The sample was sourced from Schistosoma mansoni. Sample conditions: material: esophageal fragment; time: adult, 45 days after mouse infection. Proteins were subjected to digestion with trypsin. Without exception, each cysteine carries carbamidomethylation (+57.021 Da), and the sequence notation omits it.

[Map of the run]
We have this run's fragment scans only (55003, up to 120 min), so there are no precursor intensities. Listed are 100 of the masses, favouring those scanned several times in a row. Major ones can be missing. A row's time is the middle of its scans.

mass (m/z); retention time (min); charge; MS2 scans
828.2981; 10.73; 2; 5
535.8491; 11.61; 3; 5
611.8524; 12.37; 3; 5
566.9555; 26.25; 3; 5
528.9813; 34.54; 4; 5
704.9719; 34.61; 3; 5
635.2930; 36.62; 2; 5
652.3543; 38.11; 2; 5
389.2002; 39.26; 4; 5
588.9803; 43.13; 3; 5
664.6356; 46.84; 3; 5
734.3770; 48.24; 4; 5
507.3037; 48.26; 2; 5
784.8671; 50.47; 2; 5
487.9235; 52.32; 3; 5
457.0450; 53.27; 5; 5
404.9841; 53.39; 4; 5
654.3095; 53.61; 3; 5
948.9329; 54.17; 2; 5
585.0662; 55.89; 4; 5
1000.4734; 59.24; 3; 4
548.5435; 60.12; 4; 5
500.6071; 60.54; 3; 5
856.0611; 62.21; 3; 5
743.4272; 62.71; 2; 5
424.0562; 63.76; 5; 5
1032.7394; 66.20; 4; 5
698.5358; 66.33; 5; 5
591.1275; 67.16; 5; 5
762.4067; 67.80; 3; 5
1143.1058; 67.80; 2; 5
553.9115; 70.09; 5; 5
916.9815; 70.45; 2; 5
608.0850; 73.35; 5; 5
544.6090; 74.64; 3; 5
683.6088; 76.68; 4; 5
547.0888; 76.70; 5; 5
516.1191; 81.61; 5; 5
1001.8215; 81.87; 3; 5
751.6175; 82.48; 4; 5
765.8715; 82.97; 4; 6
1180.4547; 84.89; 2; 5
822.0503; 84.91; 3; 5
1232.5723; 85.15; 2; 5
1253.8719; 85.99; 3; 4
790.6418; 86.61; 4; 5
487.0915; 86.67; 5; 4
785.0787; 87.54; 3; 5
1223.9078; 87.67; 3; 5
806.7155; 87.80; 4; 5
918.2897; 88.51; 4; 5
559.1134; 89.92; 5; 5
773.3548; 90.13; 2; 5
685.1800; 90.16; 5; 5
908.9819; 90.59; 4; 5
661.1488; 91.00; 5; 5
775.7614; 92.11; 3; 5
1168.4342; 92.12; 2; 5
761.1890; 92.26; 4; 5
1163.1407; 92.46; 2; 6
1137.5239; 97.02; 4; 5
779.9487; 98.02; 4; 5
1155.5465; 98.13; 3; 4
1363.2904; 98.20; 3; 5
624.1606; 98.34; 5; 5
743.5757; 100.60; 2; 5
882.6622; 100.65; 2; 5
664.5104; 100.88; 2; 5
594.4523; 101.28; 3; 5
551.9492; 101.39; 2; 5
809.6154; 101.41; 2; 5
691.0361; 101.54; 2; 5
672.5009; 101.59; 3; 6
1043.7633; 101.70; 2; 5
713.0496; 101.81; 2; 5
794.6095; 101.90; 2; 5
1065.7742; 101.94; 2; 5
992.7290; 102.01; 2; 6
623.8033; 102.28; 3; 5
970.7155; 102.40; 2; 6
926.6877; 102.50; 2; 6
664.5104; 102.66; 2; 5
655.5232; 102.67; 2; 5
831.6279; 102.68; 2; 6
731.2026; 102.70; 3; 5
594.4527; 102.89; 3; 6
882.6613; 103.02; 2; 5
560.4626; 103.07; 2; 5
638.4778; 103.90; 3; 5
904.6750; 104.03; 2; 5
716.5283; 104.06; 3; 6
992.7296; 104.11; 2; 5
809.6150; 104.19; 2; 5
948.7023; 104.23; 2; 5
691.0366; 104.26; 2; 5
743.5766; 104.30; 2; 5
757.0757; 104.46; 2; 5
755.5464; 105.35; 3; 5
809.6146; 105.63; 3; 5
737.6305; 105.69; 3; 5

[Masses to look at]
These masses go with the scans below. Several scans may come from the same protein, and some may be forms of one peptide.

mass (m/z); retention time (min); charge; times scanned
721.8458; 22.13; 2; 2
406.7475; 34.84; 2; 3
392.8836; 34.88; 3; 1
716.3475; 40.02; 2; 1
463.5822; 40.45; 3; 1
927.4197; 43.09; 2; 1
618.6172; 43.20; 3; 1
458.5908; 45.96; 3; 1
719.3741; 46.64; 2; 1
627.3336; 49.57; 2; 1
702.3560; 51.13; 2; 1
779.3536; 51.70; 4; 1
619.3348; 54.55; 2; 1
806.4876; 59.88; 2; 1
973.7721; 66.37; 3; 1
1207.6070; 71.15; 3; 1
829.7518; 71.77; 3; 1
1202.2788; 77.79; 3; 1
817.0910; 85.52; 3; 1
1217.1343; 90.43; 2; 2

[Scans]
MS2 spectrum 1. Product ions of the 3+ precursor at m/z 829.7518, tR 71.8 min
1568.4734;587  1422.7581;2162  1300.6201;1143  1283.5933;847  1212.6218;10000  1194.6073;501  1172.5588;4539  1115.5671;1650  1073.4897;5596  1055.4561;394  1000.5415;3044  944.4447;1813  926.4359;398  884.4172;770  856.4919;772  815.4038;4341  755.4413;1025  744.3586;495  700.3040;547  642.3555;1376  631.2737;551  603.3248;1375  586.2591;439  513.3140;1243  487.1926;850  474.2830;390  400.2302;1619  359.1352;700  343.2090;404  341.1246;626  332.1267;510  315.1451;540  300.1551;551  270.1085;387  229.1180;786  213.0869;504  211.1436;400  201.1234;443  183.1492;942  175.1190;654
Peak annotations:
- 175.1190: y1
- 183.1492: int(PL-CO)
- 201.1234: a2
- 211.1436: int(PL)
- 213.0869: int(PD)
- 229.1180: b2
- 270.1085: int(PDG)
- 300.1551: b3
- 332.1267: int(EAM)
- 343.2090: y3
- 400.2302: y4
- 513.3140: y5
- 631.2737: b6
- 642.3555: y6
- 744.3586: b7
- 755.4413: y7
- 815.4038: b8
- 856.4919: y8
- 884.4172: b9-H2O
- 1000.5415: y10
- 1115.5671: y11
- 1212.6218: y12
- 1422.7581: y14
Proposed peptides:
1. VEAMEALASYPLPDGSTLEIGPAR - very strong
Protein: Actin, putative (G4LW08)

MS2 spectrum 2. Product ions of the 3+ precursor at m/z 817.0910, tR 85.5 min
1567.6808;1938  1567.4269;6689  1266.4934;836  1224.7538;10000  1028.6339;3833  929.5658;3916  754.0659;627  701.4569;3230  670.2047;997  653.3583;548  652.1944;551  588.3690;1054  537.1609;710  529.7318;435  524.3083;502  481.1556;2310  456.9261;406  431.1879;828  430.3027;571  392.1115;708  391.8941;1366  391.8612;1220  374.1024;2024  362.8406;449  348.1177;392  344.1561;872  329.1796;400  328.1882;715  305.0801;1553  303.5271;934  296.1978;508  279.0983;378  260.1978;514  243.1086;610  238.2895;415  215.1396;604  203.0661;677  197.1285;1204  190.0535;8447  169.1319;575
Peak annotations:
- 169.1319: int(PV-CO)
- 190.0535: b1
- 197.1285: int(PV)
- 203.0661: int(DS)
- 215.1396: int(IT)
- 243.1086: int(NQ)
- 260.1978: y2
- 279.0983: int(YD)
- 296.1978: int(PVV)
- 305.0801: b2
- 328.1882: int(DVI)
- 329.1796: int(ITN)
- 344.1561: int(TNQ)
- 374.1024: b3-H2O
- 392.1115: b3
- 430.3027: y4
- 481.1556: int(DSYD)
- 524.3083: int(PVVID)
- 537.1609: b4-H2O
- 588.3690: y6
- 652.1944: b5-H2O
- 670.2047: b5
- 701.4569: y7
- 929.5658: y9
- 1028.6339: y10
- 1224.7538: y12
Proposed peptides:
1. [Acetyl]-M[Oxidation]DSYDVITNQPVVIDIGTGILK - very strong
Protein: Actin, putative (G4LW08)

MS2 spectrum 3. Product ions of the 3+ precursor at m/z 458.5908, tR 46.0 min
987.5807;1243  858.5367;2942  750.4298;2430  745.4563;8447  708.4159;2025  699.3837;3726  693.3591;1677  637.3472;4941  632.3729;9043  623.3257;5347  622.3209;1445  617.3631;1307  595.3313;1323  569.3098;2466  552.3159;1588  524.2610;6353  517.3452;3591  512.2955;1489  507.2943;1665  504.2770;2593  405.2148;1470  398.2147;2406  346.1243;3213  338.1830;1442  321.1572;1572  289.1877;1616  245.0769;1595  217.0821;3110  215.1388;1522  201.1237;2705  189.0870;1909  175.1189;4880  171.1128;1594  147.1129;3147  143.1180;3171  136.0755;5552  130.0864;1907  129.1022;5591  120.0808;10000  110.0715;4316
Peak annotations: nothing assigned
Proposed peptides: unknown

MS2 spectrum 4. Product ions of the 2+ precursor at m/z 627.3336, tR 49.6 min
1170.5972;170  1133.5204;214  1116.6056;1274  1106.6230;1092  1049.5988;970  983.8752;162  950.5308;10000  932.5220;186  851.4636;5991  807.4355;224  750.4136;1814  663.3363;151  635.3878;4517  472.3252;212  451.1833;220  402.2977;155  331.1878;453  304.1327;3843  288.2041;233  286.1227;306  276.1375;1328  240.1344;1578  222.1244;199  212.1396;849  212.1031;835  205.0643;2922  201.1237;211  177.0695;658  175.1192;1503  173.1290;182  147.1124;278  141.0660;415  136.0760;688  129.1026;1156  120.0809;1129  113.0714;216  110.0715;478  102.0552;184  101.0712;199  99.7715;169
Peak annotations:
- 136.0760: imm. Y
- 141.0660: b2-CH4SO
- 173.1290: int(VT-CO)
- 175.1192: y1
- 177.0695: a2
- 201.1237: int(VT)
- 205.0643: b2
- 240.1344: b3-CH4SO
- 276.1375: a3
- 286.1227: b3-H2O
- 288.2041: y2
- 304.1327: b3
- 451.1833: int(TDYA)
- 472.3252: y4
- 635.3878: y5
- 750.4136: y6
- 851.4636: y7
- 932.5220: y8-H2O
- 950.5308: y8
- 1049.5988: y9
- 1106.6230: y10
Proposed peptides:
1. M[Oxidation]GVVTDYALIR - very strong
Protein: Ubiquitin-like modifier-activating enzyme 5 (G4VPP3)

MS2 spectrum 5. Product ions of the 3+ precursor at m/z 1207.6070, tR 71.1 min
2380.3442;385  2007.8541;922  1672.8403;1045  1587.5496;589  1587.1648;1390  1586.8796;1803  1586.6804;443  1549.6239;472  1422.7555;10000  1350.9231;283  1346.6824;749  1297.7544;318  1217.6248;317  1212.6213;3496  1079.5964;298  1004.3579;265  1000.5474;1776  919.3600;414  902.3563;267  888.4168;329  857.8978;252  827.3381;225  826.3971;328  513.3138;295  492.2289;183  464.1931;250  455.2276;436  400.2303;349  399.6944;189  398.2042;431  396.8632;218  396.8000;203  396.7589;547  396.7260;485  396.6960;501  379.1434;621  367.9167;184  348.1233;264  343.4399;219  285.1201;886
Relative to scan 1, this peptide measures about 1133.57 Da heavier. Recurring here: scan 1's y4, y5, y10, y12 and y14.
Peak annotations:
- 348.1233: int(EAM[Oxidation])
- 379.1434: b3
- 400.2303: y4
- 492.2289: b4
- 513.3138: y5
- 1000.5474: y10
- 1212.6213: y12
- 1217.6248: b11
- 1346.6824: b12
- 1422.7555: y14
- 1672.8403: y16
Proposed peptides:
1. ACFISLNPSKVEAM[Oxidation]EALASYPLPDGSTLEIGPAR - strong
Protein: Actin, putative (G4LW08)

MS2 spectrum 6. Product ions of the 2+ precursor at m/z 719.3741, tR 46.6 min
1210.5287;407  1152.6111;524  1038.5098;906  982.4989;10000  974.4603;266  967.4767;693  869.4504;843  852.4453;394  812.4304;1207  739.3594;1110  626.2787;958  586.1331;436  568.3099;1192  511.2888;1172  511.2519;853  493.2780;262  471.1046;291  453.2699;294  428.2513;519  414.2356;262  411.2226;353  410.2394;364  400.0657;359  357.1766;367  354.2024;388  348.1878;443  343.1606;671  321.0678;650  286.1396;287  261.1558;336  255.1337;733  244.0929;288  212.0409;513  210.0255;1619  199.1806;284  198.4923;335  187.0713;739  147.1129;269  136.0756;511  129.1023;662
Peak annotations:
- 129.1023: y1-H2O
- 147.1129: y1
- 187.0713: b2
- 286.1396: b3
- 511.2519: y9-H2O 2+
- 1152.6111: y10
Proposed peptides:
1. GEVIHEGMIPIDK - weak
2. DGIQYAKEALSNK at M+1 - very weak
More than one sequence is compatible with the scan.
Protein: GATA zinc finger domain-containing protein 14-like (A0A3Q0KU15), if the peptide is right

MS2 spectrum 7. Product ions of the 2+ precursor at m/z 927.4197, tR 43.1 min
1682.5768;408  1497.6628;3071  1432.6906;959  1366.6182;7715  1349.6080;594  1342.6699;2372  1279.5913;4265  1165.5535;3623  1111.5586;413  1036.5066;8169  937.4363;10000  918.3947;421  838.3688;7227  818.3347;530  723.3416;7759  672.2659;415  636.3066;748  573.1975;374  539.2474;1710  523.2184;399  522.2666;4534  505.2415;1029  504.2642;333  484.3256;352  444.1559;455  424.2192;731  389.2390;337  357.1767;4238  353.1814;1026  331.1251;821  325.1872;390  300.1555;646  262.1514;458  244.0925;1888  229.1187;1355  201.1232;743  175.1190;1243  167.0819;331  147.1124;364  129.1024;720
Peak annotations:
- 175.1190: y1
- 201.1232: a2
- 229.1187: b2
- 244.0925: int(DQ)
- 262.1514: y2
- 331.1251: int(SNE)
- 357.1767: b3
- 505.2415: y4-NH3
- 522.2666: y4
- 636.3066: y5
- 672.2659: b6-NH3
- 723.3416: y6
- 818.3347: b7
- 838.3688: y7
- 937.4363: y8
- 1036.5066: y9
- 1165.5535: y10
- 1279.5913: y11
- 1349.6080: y12-NH3
- 1366.6182: y12
- 1497.6628: y13
Proposed peptides:
1. IDQMSNEVVDSNPYSR - very strong
Protein: Ubiquitin-like modifier-activating enzyme 5 (G4VPP3)

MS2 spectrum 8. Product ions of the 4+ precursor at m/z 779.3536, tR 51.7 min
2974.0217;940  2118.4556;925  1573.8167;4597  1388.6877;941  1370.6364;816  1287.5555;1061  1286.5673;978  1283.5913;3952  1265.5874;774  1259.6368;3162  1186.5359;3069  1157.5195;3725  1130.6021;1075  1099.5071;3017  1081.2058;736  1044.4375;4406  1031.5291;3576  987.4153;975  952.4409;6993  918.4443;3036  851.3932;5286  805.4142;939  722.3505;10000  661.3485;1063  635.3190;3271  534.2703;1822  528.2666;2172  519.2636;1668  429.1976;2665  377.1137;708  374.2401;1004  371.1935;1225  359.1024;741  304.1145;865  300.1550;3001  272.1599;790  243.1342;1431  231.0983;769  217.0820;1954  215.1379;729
Peak annotations:
- 215.1379: int(IE-CO)
- 217.0820: int(ES)
- 231.0983: int(TE)
- 243.1342: int(IE)
- 300.1550: int(GIE)
- 304.1145: int(SES)
- 374.2401: y3
- 534.2703: y4
- 635.3190: y5
- 722.3505: y6
- 851.3932: y7
- 952.4409: y8
- 987.4153: b8
- 1044.4375: b9
- 1099.5071: y9
- 1157.5195: b10
- 1186.5359: y10
- 1265.5874: y11-H2O
- 1283.5913: y11
- 1286.5673: b11
- 1370.6364: y12
Proposed peptides:
1. SKHEENDFGIELESESPSFTESTCNIK - very strong
Protein: Ubiquitin-like modifier-activating enzyme 5 (G4VPP3)

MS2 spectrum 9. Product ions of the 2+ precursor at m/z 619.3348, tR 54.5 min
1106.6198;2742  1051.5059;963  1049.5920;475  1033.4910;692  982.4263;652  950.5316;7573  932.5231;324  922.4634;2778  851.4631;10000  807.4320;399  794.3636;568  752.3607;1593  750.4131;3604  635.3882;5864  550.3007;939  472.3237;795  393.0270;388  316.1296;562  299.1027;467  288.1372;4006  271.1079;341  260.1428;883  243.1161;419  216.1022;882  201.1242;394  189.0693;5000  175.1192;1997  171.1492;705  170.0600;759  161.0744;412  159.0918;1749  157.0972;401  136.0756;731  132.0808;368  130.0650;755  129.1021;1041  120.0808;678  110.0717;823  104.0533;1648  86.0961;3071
Compared with scan 4, the neutral mass is about 16.00 Da lighter. The peaks in common include that scan's y1, y4, y5, y6, y7, y8, y9 and y10. Moved by the same mass: scan 4's b2 to 189.0693, b3 to 288.1372.
Peak annotations:
- 86.0961: imm. L/I
- 104.0533: imm. M
- 129.1021: int(GV-CO)
- 136.0756: imm. Y
- 157.0972: int(GV)
- 161.0744: a2
- 175.1192: y1
- 189.0693: b2
- 201.1242: int(VT)
- 260.1428: a3
- 288.1372: b3
- 472.3237: y4
- 635.3882: y5
- 750.4131: y6
- 851.4631: y7
- 932.5231: y8-H2O
- 950.5316: y8
- 1049.5920: y9
- 1106.6198: y10
Proposed peptides:
1. MGVVTDYALIR - very strong
Protein: Ubiquitin-like modifier-activating enzyme 5 (G4VPP3)

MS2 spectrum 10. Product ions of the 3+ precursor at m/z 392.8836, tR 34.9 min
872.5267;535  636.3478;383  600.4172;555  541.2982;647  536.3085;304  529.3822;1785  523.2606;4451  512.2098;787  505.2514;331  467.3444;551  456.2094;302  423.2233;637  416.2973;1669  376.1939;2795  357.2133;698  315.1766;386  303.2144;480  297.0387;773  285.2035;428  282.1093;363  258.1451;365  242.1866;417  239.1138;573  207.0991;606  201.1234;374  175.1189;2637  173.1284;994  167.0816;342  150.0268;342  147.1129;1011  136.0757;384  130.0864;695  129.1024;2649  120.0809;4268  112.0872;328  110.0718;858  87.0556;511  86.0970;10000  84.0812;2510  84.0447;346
Peak annotations:
- 84.0812: imm. K-NH3
- 86.0970: imm. L/I
- 87.0556: imm. N
- 112.0872: imm. R-NH3
- 120.0809: imm. F
- 173.1284: int(SI-CO)
- 175.1189: y1
- 201.1234: int(SI)
- 242.1866: b2
- 357.2133: b3
- 376.1939: y3
- 505.2514: y4-H2O
- 523.2606: y4
- 541.2982: b5
- 636.3478: y5
Proposed peptides:
1. LKDPSIFSNR - very strong
Protein: Protein regulator of cytokinesis 1 (A0A5K4F169)
Apparently also in the isolation window: RKPISLGNTAILKR (4+, m/z 392.50): b2 285.2035, y2 303.2144, y3 416.2973, y4 529.3822, y5 600.4172, y8 872.5267

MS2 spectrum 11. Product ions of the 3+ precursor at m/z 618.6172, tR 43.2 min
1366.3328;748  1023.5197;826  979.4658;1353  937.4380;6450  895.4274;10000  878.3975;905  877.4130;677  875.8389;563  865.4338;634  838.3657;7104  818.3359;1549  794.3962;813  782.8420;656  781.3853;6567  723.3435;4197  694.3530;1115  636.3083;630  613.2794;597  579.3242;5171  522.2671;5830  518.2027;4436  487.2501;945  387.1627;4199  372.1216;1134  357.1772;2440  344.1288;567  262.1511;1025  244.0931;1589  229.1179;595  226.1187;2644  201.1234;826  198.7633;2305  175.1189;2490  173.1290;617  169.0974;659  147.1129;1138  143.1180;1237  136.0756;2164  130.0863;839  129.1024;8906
The same neutral mass as scan 7, in a different charge state and at about the same time. The peaks in common include that scan's b7, y1, y2, y4, y5, y6, y7 and y8.
Peak annotations:
- 136.0756: imm. Y
- 175.1189: y1
- 201.1234: a2
- 229.1179: b2
- 262.1511: y2
- 357.1772: b3
- 522.2671: y4
- 636.3083: y5
- 723.3435: y6
- 818.3359: b7
- 838.3657: y7
- 937.4380: y8
Proposed peptides:
1. IDQMSNEVVDSNPYSR - very strong
Protein: Ubiquitin-like modifier-activating enzyme 5 (G4VPP3)

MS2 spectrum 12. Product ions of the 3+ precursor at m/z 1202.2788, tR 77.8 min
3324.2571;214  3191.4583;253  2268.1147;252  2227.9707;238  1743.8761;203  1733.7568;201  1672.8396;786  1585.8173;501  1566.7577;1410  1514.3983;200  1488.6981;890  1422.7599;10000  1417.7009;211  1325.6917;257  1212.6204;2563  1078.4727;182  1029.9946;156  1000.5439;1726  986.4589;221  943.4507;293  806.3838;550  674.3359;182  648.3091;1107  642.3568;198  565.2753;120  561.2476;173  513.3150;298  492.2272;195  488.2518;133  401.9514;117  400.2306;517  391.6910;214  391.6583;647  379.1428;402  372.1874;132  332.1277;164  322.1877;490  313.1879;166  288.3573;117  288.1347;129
Against scan 5, this peptide measures about 15.98 Da lighter. The peaks in common include that scan's b3, b4, y4, y5, y10, y12, y14 and y16.
Peak annotations:
- 313.1879: int(PSK)
- 332.1277: int(EAM)
- 379.1428: b3
- 400.2306: y4
- 492.2272: b4
- 513.3150: y5
- 561.2476: b5-H2O
- 642.3568: y6
- 674.3359: b6-H2O
- 806.3838: b7
- 1000.5439: y10
- 1212.6204: y12
- 1325.6917: y13
- 1417.7009: b13
- 1422.7599: y14
- 1585.8173: y15
- 1672.8396: y16
- 1743.8761: y17
Proposed peptides:
1. ACFISLNPSKVEAMEALASYPLPDGSTLEIGPAR - strong
Protein: Actin, putative (G4LW08)

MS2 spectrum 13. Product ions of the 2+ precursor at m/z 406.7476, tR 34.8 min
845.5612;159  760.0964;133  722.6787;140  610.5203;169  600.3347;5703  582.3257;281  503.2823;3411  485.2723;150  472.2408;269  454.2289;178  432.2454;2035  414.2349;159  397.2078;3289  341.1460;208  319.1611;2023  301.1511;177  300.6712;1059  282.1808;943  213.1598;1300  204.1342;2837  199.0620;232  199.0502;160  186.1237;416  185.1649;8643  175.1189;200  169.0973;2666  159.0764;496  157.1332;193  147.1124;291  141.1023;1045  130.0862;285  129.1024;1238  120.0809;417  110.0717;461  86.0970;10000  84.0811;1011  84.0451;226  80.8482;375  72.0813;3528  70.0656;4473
Peak annotations: nothing assigned
Proposed peptides: none found

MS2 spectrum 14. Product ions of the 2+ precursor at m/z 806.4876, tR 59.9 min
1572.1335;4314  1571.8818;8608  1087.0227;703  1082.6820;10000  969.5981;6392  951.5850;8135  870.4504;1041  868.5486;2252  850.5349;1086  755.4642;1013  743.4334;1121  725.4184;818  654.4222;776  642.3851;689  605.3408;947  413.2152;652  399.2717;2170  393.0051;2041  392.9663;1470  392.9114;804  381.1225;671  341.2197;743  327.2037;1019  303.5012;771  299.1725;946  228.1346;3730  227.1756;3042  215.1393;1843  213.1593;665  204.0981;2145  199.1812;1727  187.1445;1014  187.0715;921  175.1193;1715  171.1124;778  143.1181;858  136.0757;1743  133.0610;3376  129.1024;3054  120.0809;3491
Peak annotations:
- 133.0610: y1
- 143.1181: int(VA-CO)
- 171.1124: int(VA)
- 187.0715: y2-NH3
- 187.1445: int(TI-CO)
- 199.1812: a2
- 204.0981: y2
- 213.1593: int(LV)
- 215.1393: int(TI)
- 227.1756: b2
- 228.1346: int(VQ)
- 299.1725: int(QVA)
- 327.2037: int(VQV)
- 341.2197: int(LVQ)
- 413.2152: y4-H2O
- 654.4222: b6
- 755.4642: b7
- 850.5349: b8-H2O
- 868.5486: b8
- 951.5850: b9-H2O
- 969.5981: b9
- 1082.6820: b10
Proposed peptides:
1. ILLKGETITLVQVAN - very strong
Protein: Small nuclear ribonucleoprotein E (A0A3Q0KUZ7)

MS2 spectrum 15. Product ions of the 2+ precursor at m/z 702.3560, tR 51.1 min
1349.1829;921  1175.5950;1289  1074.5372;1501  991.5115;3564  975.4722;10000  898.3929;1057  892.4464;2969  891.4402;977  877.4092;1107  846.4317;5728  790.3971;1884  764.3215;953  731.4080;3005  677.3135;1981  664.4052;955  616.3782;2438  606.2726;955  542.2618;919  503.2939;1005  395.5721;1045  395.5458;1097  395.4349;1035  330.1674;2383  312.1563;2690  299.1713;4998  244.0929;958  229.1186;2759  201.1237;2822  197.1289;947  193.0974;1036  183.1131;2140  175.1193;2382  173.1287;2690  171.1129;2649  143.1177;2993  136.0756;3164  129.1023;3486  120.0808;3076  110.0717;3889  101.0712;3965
Peak annotations:
- 101.0712: imm. Q
- 175.1193: y1
- 201.1237: a2
- 229.1186: b2
- 312.1563: b3-H2O
- 330.1674: b3
- 503.2939: y4
- 616.3782: y5
- 731.4080: y6
- 846.4317: y7
- 975.4722: y8
- 1074.5372: y9
- 1175.5950: y10
Proposed peptides:
1. LDTVEDDLLQSR - very strong
Protein: Liprin-alpha-1 (A0A5K4F0U4)
Apparently also in the isolation window: GIQLVTLATNEDK (2+, m/z 701.38): b2 171.1129, b3 299.1713, y5 606.2726, y6 677.3135, y7 790.3971, y8 891.4402

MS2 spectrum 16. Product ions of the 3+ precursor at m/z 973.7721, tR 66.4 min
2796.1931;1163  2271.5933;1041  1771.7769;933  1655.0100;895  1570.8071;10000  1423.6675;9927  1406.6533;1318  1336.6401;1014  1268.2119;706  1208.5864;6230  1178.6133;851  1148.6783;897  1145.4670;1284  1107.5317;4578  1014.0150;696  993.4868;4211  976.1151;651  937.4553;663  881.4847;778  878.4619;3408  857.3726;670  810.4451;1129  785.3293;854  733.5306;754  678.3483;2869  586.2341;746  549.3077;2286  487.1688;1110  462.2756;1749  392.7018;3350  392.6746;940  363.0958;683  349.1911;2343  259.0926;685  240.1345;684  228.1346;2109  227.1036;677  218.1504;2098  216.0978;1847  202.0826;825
Peak annotations:
- 202.0826: int(NS)
- 216.0978: int(SQ)
- 218.1504: y2
- 228.1346: b2
- 349.1911: y3
- 363.0958: int(SDC)
- 462.2756: y4
- 549.3077: y5
- 678.3483: y6
- 857.3726: b8-NH3
- 878.4619: y8
- 993.4868: y9
- 1107.5317: y10
- 1208.5864: y11
- 1336.6401: y12
- 1406.6533: y13-NH3
- 1423.6675: y13
Proposed peptides:
1. INSNSQETSDCFISQTNDSLESLMAK - strong
Protein: Ubiquitin-like modifier-activating enzyme 5 (G4VPP3)

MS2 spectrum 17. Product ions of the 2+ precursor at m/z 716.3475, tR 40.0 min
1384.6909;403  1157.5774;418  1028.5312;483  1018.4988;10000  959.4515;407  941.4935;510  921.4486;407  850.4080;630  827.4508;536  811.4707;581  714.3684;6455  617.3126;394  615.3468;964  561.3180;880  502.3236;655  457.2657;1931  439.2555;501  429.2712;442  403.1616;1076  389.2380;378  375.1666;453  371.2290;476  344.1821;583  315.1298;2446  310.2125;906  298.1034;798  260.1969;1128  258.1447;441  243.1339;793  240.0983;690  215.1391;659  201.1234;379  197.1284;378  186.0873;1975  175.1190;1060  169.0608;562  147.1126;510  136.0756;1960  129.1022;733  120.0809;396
Peak annotations:
- 169.0608: b2-NH3
- 175.1190: y1
- 186.0873: b2
- 197.1284: int(VP)
- 298.1034: b3-NH3
- 315.1298: b3
- 561.3180: y4
- 850.4080: y7
- 921.4486: y8
- 1018.4988: y9
Proposed peptides:
1. ANEVPASSDCLLR - very strong
Protein: Ubiquitin-conjugating enzyme E2 Z (G4V774)

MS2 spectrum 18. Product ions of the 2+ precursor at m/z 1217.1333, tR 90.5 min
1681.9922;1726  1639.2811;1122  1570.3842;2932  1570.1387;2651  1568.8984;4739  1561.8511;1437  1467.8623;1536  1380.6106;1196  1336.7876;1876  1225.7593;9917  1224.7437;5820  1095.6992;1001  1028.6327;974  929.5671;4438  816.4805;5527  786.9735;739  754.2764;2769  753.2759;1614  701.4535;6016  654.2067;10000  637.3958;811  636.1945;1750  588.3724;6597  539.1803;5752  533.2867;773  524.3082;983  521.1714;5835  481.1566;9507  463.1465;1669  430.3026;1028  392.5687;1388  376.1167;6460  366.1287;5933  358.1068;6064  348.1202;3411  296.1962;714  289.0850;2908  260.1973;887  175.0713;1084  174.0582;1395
Compared with scan 2, this peptide measures about 16.00 Da lighter. The peaks in common include that scan's y2, y4, y6, y7, y9 and y10. Moved by the same mass: scan 2's b1 to 174.0582, b2 to 289.0850, b3 to 376.1167, b5 to 654.2067.
Peak annotations:
- 174.0582: b1
- 260.1973: y2
- 289.0850: b2
- 296.1962: int(PVV)
- 348.1202: a3
- 358.1068: b3-H2O
- 366.1287: int(DSY)
- 376.1167: b3
- 430.3026: y4
- 481.1566: int(DSYD)
- 521.1714: b4-H2O
- 524.3082: int(PVVID)
- 539.1803: b4
- 588.3724: y6
- 636.1945: b5-H2O
- 637.3958: int(PVVIDI)
- 654.2067: b5
- 701.4535: y7
- 753.2759: b6
- 816.4805: y8
- 929.5671: y9
- 1028.6327: y10
Proposed peptides:
1. [Acetyl]-MDSYDVITNQPVVIDIGTGILK - very strong
Protein: Actin, putative (G4LW08)

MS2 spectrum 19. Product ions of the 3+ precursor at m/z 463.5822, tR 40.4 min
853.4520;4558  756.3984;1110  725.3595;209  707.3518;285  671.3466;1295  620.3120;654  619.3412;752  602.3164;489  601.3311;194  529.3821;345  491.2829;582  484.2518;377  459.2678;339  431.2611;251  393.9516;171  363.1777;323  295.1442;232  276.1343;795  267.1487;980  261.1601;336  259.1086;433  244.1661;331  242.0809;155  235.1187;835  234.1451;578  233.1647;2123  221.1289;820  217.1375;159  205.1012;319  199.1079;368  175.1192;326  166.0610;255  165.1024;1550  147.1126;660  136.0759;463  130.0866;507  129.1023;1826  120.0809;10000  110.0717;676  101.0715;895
Peak annotations:
- 101.0715: imm. Q
- 110.0717: imm. H
- 120.0809: imm. F
- 129.1023: y1-H2O
- 130.0866: y1-NH3
- 147.1126: y1
- 233.1647: a2
- 234.1451: y2
- 235.1187: int(PH)
- 261.1601: b2
- 267.1487: int(FF-CO)
- 276.1343: int(FQ)
- 295.1442: int(FF)
- 363.1777: int(QPH)
- 491.2829: y5
- 601.3311: y6-H2O
- 602.3164: y6-NH3
- 619.3412: y6
- 620.3120: int(PHQSGL)
- 756.3984: y7
- 853.4520: y8
Proposed peptides:
1. LFFQPHQSGLSK - very strong
Protein: Ubiquitin-like modifier-activating enzyme 5 (G4VPP3)

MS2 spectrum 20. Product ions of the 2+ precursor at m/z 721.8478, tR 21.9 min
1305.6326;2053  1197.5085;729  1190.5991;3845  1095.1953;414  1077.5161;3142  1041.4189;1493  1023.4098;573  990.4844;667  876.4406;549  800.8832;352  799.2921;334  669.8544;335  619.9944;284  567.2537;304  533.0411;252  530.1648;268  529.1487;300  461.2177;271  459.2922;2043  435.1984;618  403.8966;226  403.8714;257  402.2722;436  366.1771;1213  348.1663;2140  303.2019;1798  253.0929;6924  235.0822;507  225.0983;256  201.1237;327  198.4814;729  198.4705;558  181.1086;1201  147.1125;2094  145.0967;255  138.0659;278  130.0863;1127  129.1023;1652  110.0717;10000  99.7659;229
Peak annotations:
- 110.0717: imm. H
- 129.1023: y1-H2O
- 130.0863: y1-NH3
- 147.1125: y1
- 201.1237: int(LS)
- 225.0983: a2
- 235.0822: b2-H2O
- 253.0929: b2
- 303.2019: y3
- 348.1663: b3-H2O
- 366.1771: b3
- 402.2722: y4
- 435.1984: b4-H2O
- 459.2922: y5
- 567.2537: b5
- 876.4406: y9
- 990.4844: y10
- 1023.4098: b10-H2O
- 1041.4189: b10
- 1077.5161: y11
- 1190.5991: y12
- 1197.5085: b12
- 1305.6326: y13
Proposed peptides:
1. HDLSNSNSEGVGVK - very strong
Protein: Ubiquitin-like modifier-activating enzyme 5 (G4VPP3)

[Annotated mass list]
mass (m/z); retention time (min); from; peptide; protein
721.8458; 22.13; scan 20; HDLSNSNSEGVGVK; Ubiquitin-like modifier-activating enzyme 5 (G4VPP3)
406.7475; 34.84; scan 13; unknown; -
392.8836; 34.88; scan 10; LKDPSIFSNR; Protein regulator of cytokinesis 1 (A0A5K4F169)
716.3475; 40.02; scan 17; ANEVPASSDCLLR; Ubiquitin-conjugating enzyme E2 Z (G4V774)
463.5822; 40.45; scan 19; LFFQPHQSGLSK; Ubiquitin-like modifier-activating enzyme 5 (G4VPP3)
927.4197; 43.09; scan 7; IDQMSNEVVDSNPYSR; Ubiquitin-like modifier-activating enzyme 5 (G4VPP3)
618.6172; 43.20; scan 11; IDQMSNEVVDSNPYSR; Ubiquitin-like modifier-activating enzyme 5 (G4VPP3)
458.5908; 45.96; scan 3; unknown; -
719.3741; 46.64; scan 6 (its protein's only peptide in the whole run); GEVIHEGMIPIDK (uncertain); GATA zinc finger domain-containing protein 14-like (A0A3Q0KU15), if the peptide is right (rests on one peptide)
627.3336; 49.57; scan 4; M[Oxidation]GVVTDYALIR; Ubiquitin-like modifier-activating enzyme 5 (G4VPP3)
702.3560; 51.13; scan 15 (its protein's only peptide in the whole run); LDTVEDDLLQSR; Liprin-alpha-1 (A0A5K4F0U4) (rests on one peptide)
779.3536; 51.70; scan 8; SKHEENDFGIELESESPSFTESTCNIK; Ubiquitin-like modifier-activating enzyme 5 (G4VPP3)
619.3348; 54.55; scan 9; MGVVTDYALIR; Ubiquitin-like modifier-activating enzyme 5 (G4VPP3)
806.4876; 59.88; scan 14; ILLKGETITLVQVAN; Small nuclear ribonucleoprotein E (A0A3Q0KUZ7)
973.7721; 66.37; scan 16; INSNSQETSDCFISQTNDSLESLMAK; Ubiquitin-like modifier-activating enzyme 5 (G4VPP3)
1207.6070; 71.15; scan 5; ACFISLNPSKVEAM[Oxidation]EALASYPLPDGSTLEIGPAR; Actin, putative (G4LW08)
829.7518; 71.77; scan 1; VEAMEALASYPLPDGSTLEIGPAR; Actin, putative (G4LW08)
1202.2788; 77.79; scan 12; ACFISLNPSKVEAMEALASYPLPDGSTLEIGPAR; Actin, putative (G4LW08)
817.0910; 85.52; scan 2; [Acetyl]-M[Oxidation]DSYDVITNQPVVIDIGTGILK; Actin, putative (G4LW08)
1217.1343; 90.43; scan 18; [Acetyl]-MDSYDVITNQPVVIDIGTGILK; Actin, putative (G4LW08)

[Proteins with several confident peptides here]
- Scans 1, 2, 5, 12 and 18: 3 peptides of Actin, putative (G4LW08). These scans cover residues 1-22 and 221-254 of its 375 residues.
- Scans 4, 7, 8, 9, 11, 16, 19 and 20: 6 peptides of Ubiquitin-like modifier-activating enzyme 5 (G4VPP3). These scans cover residues 44-59, 66-76, 120-131, 357-397 and 407-432 of its 436 residues.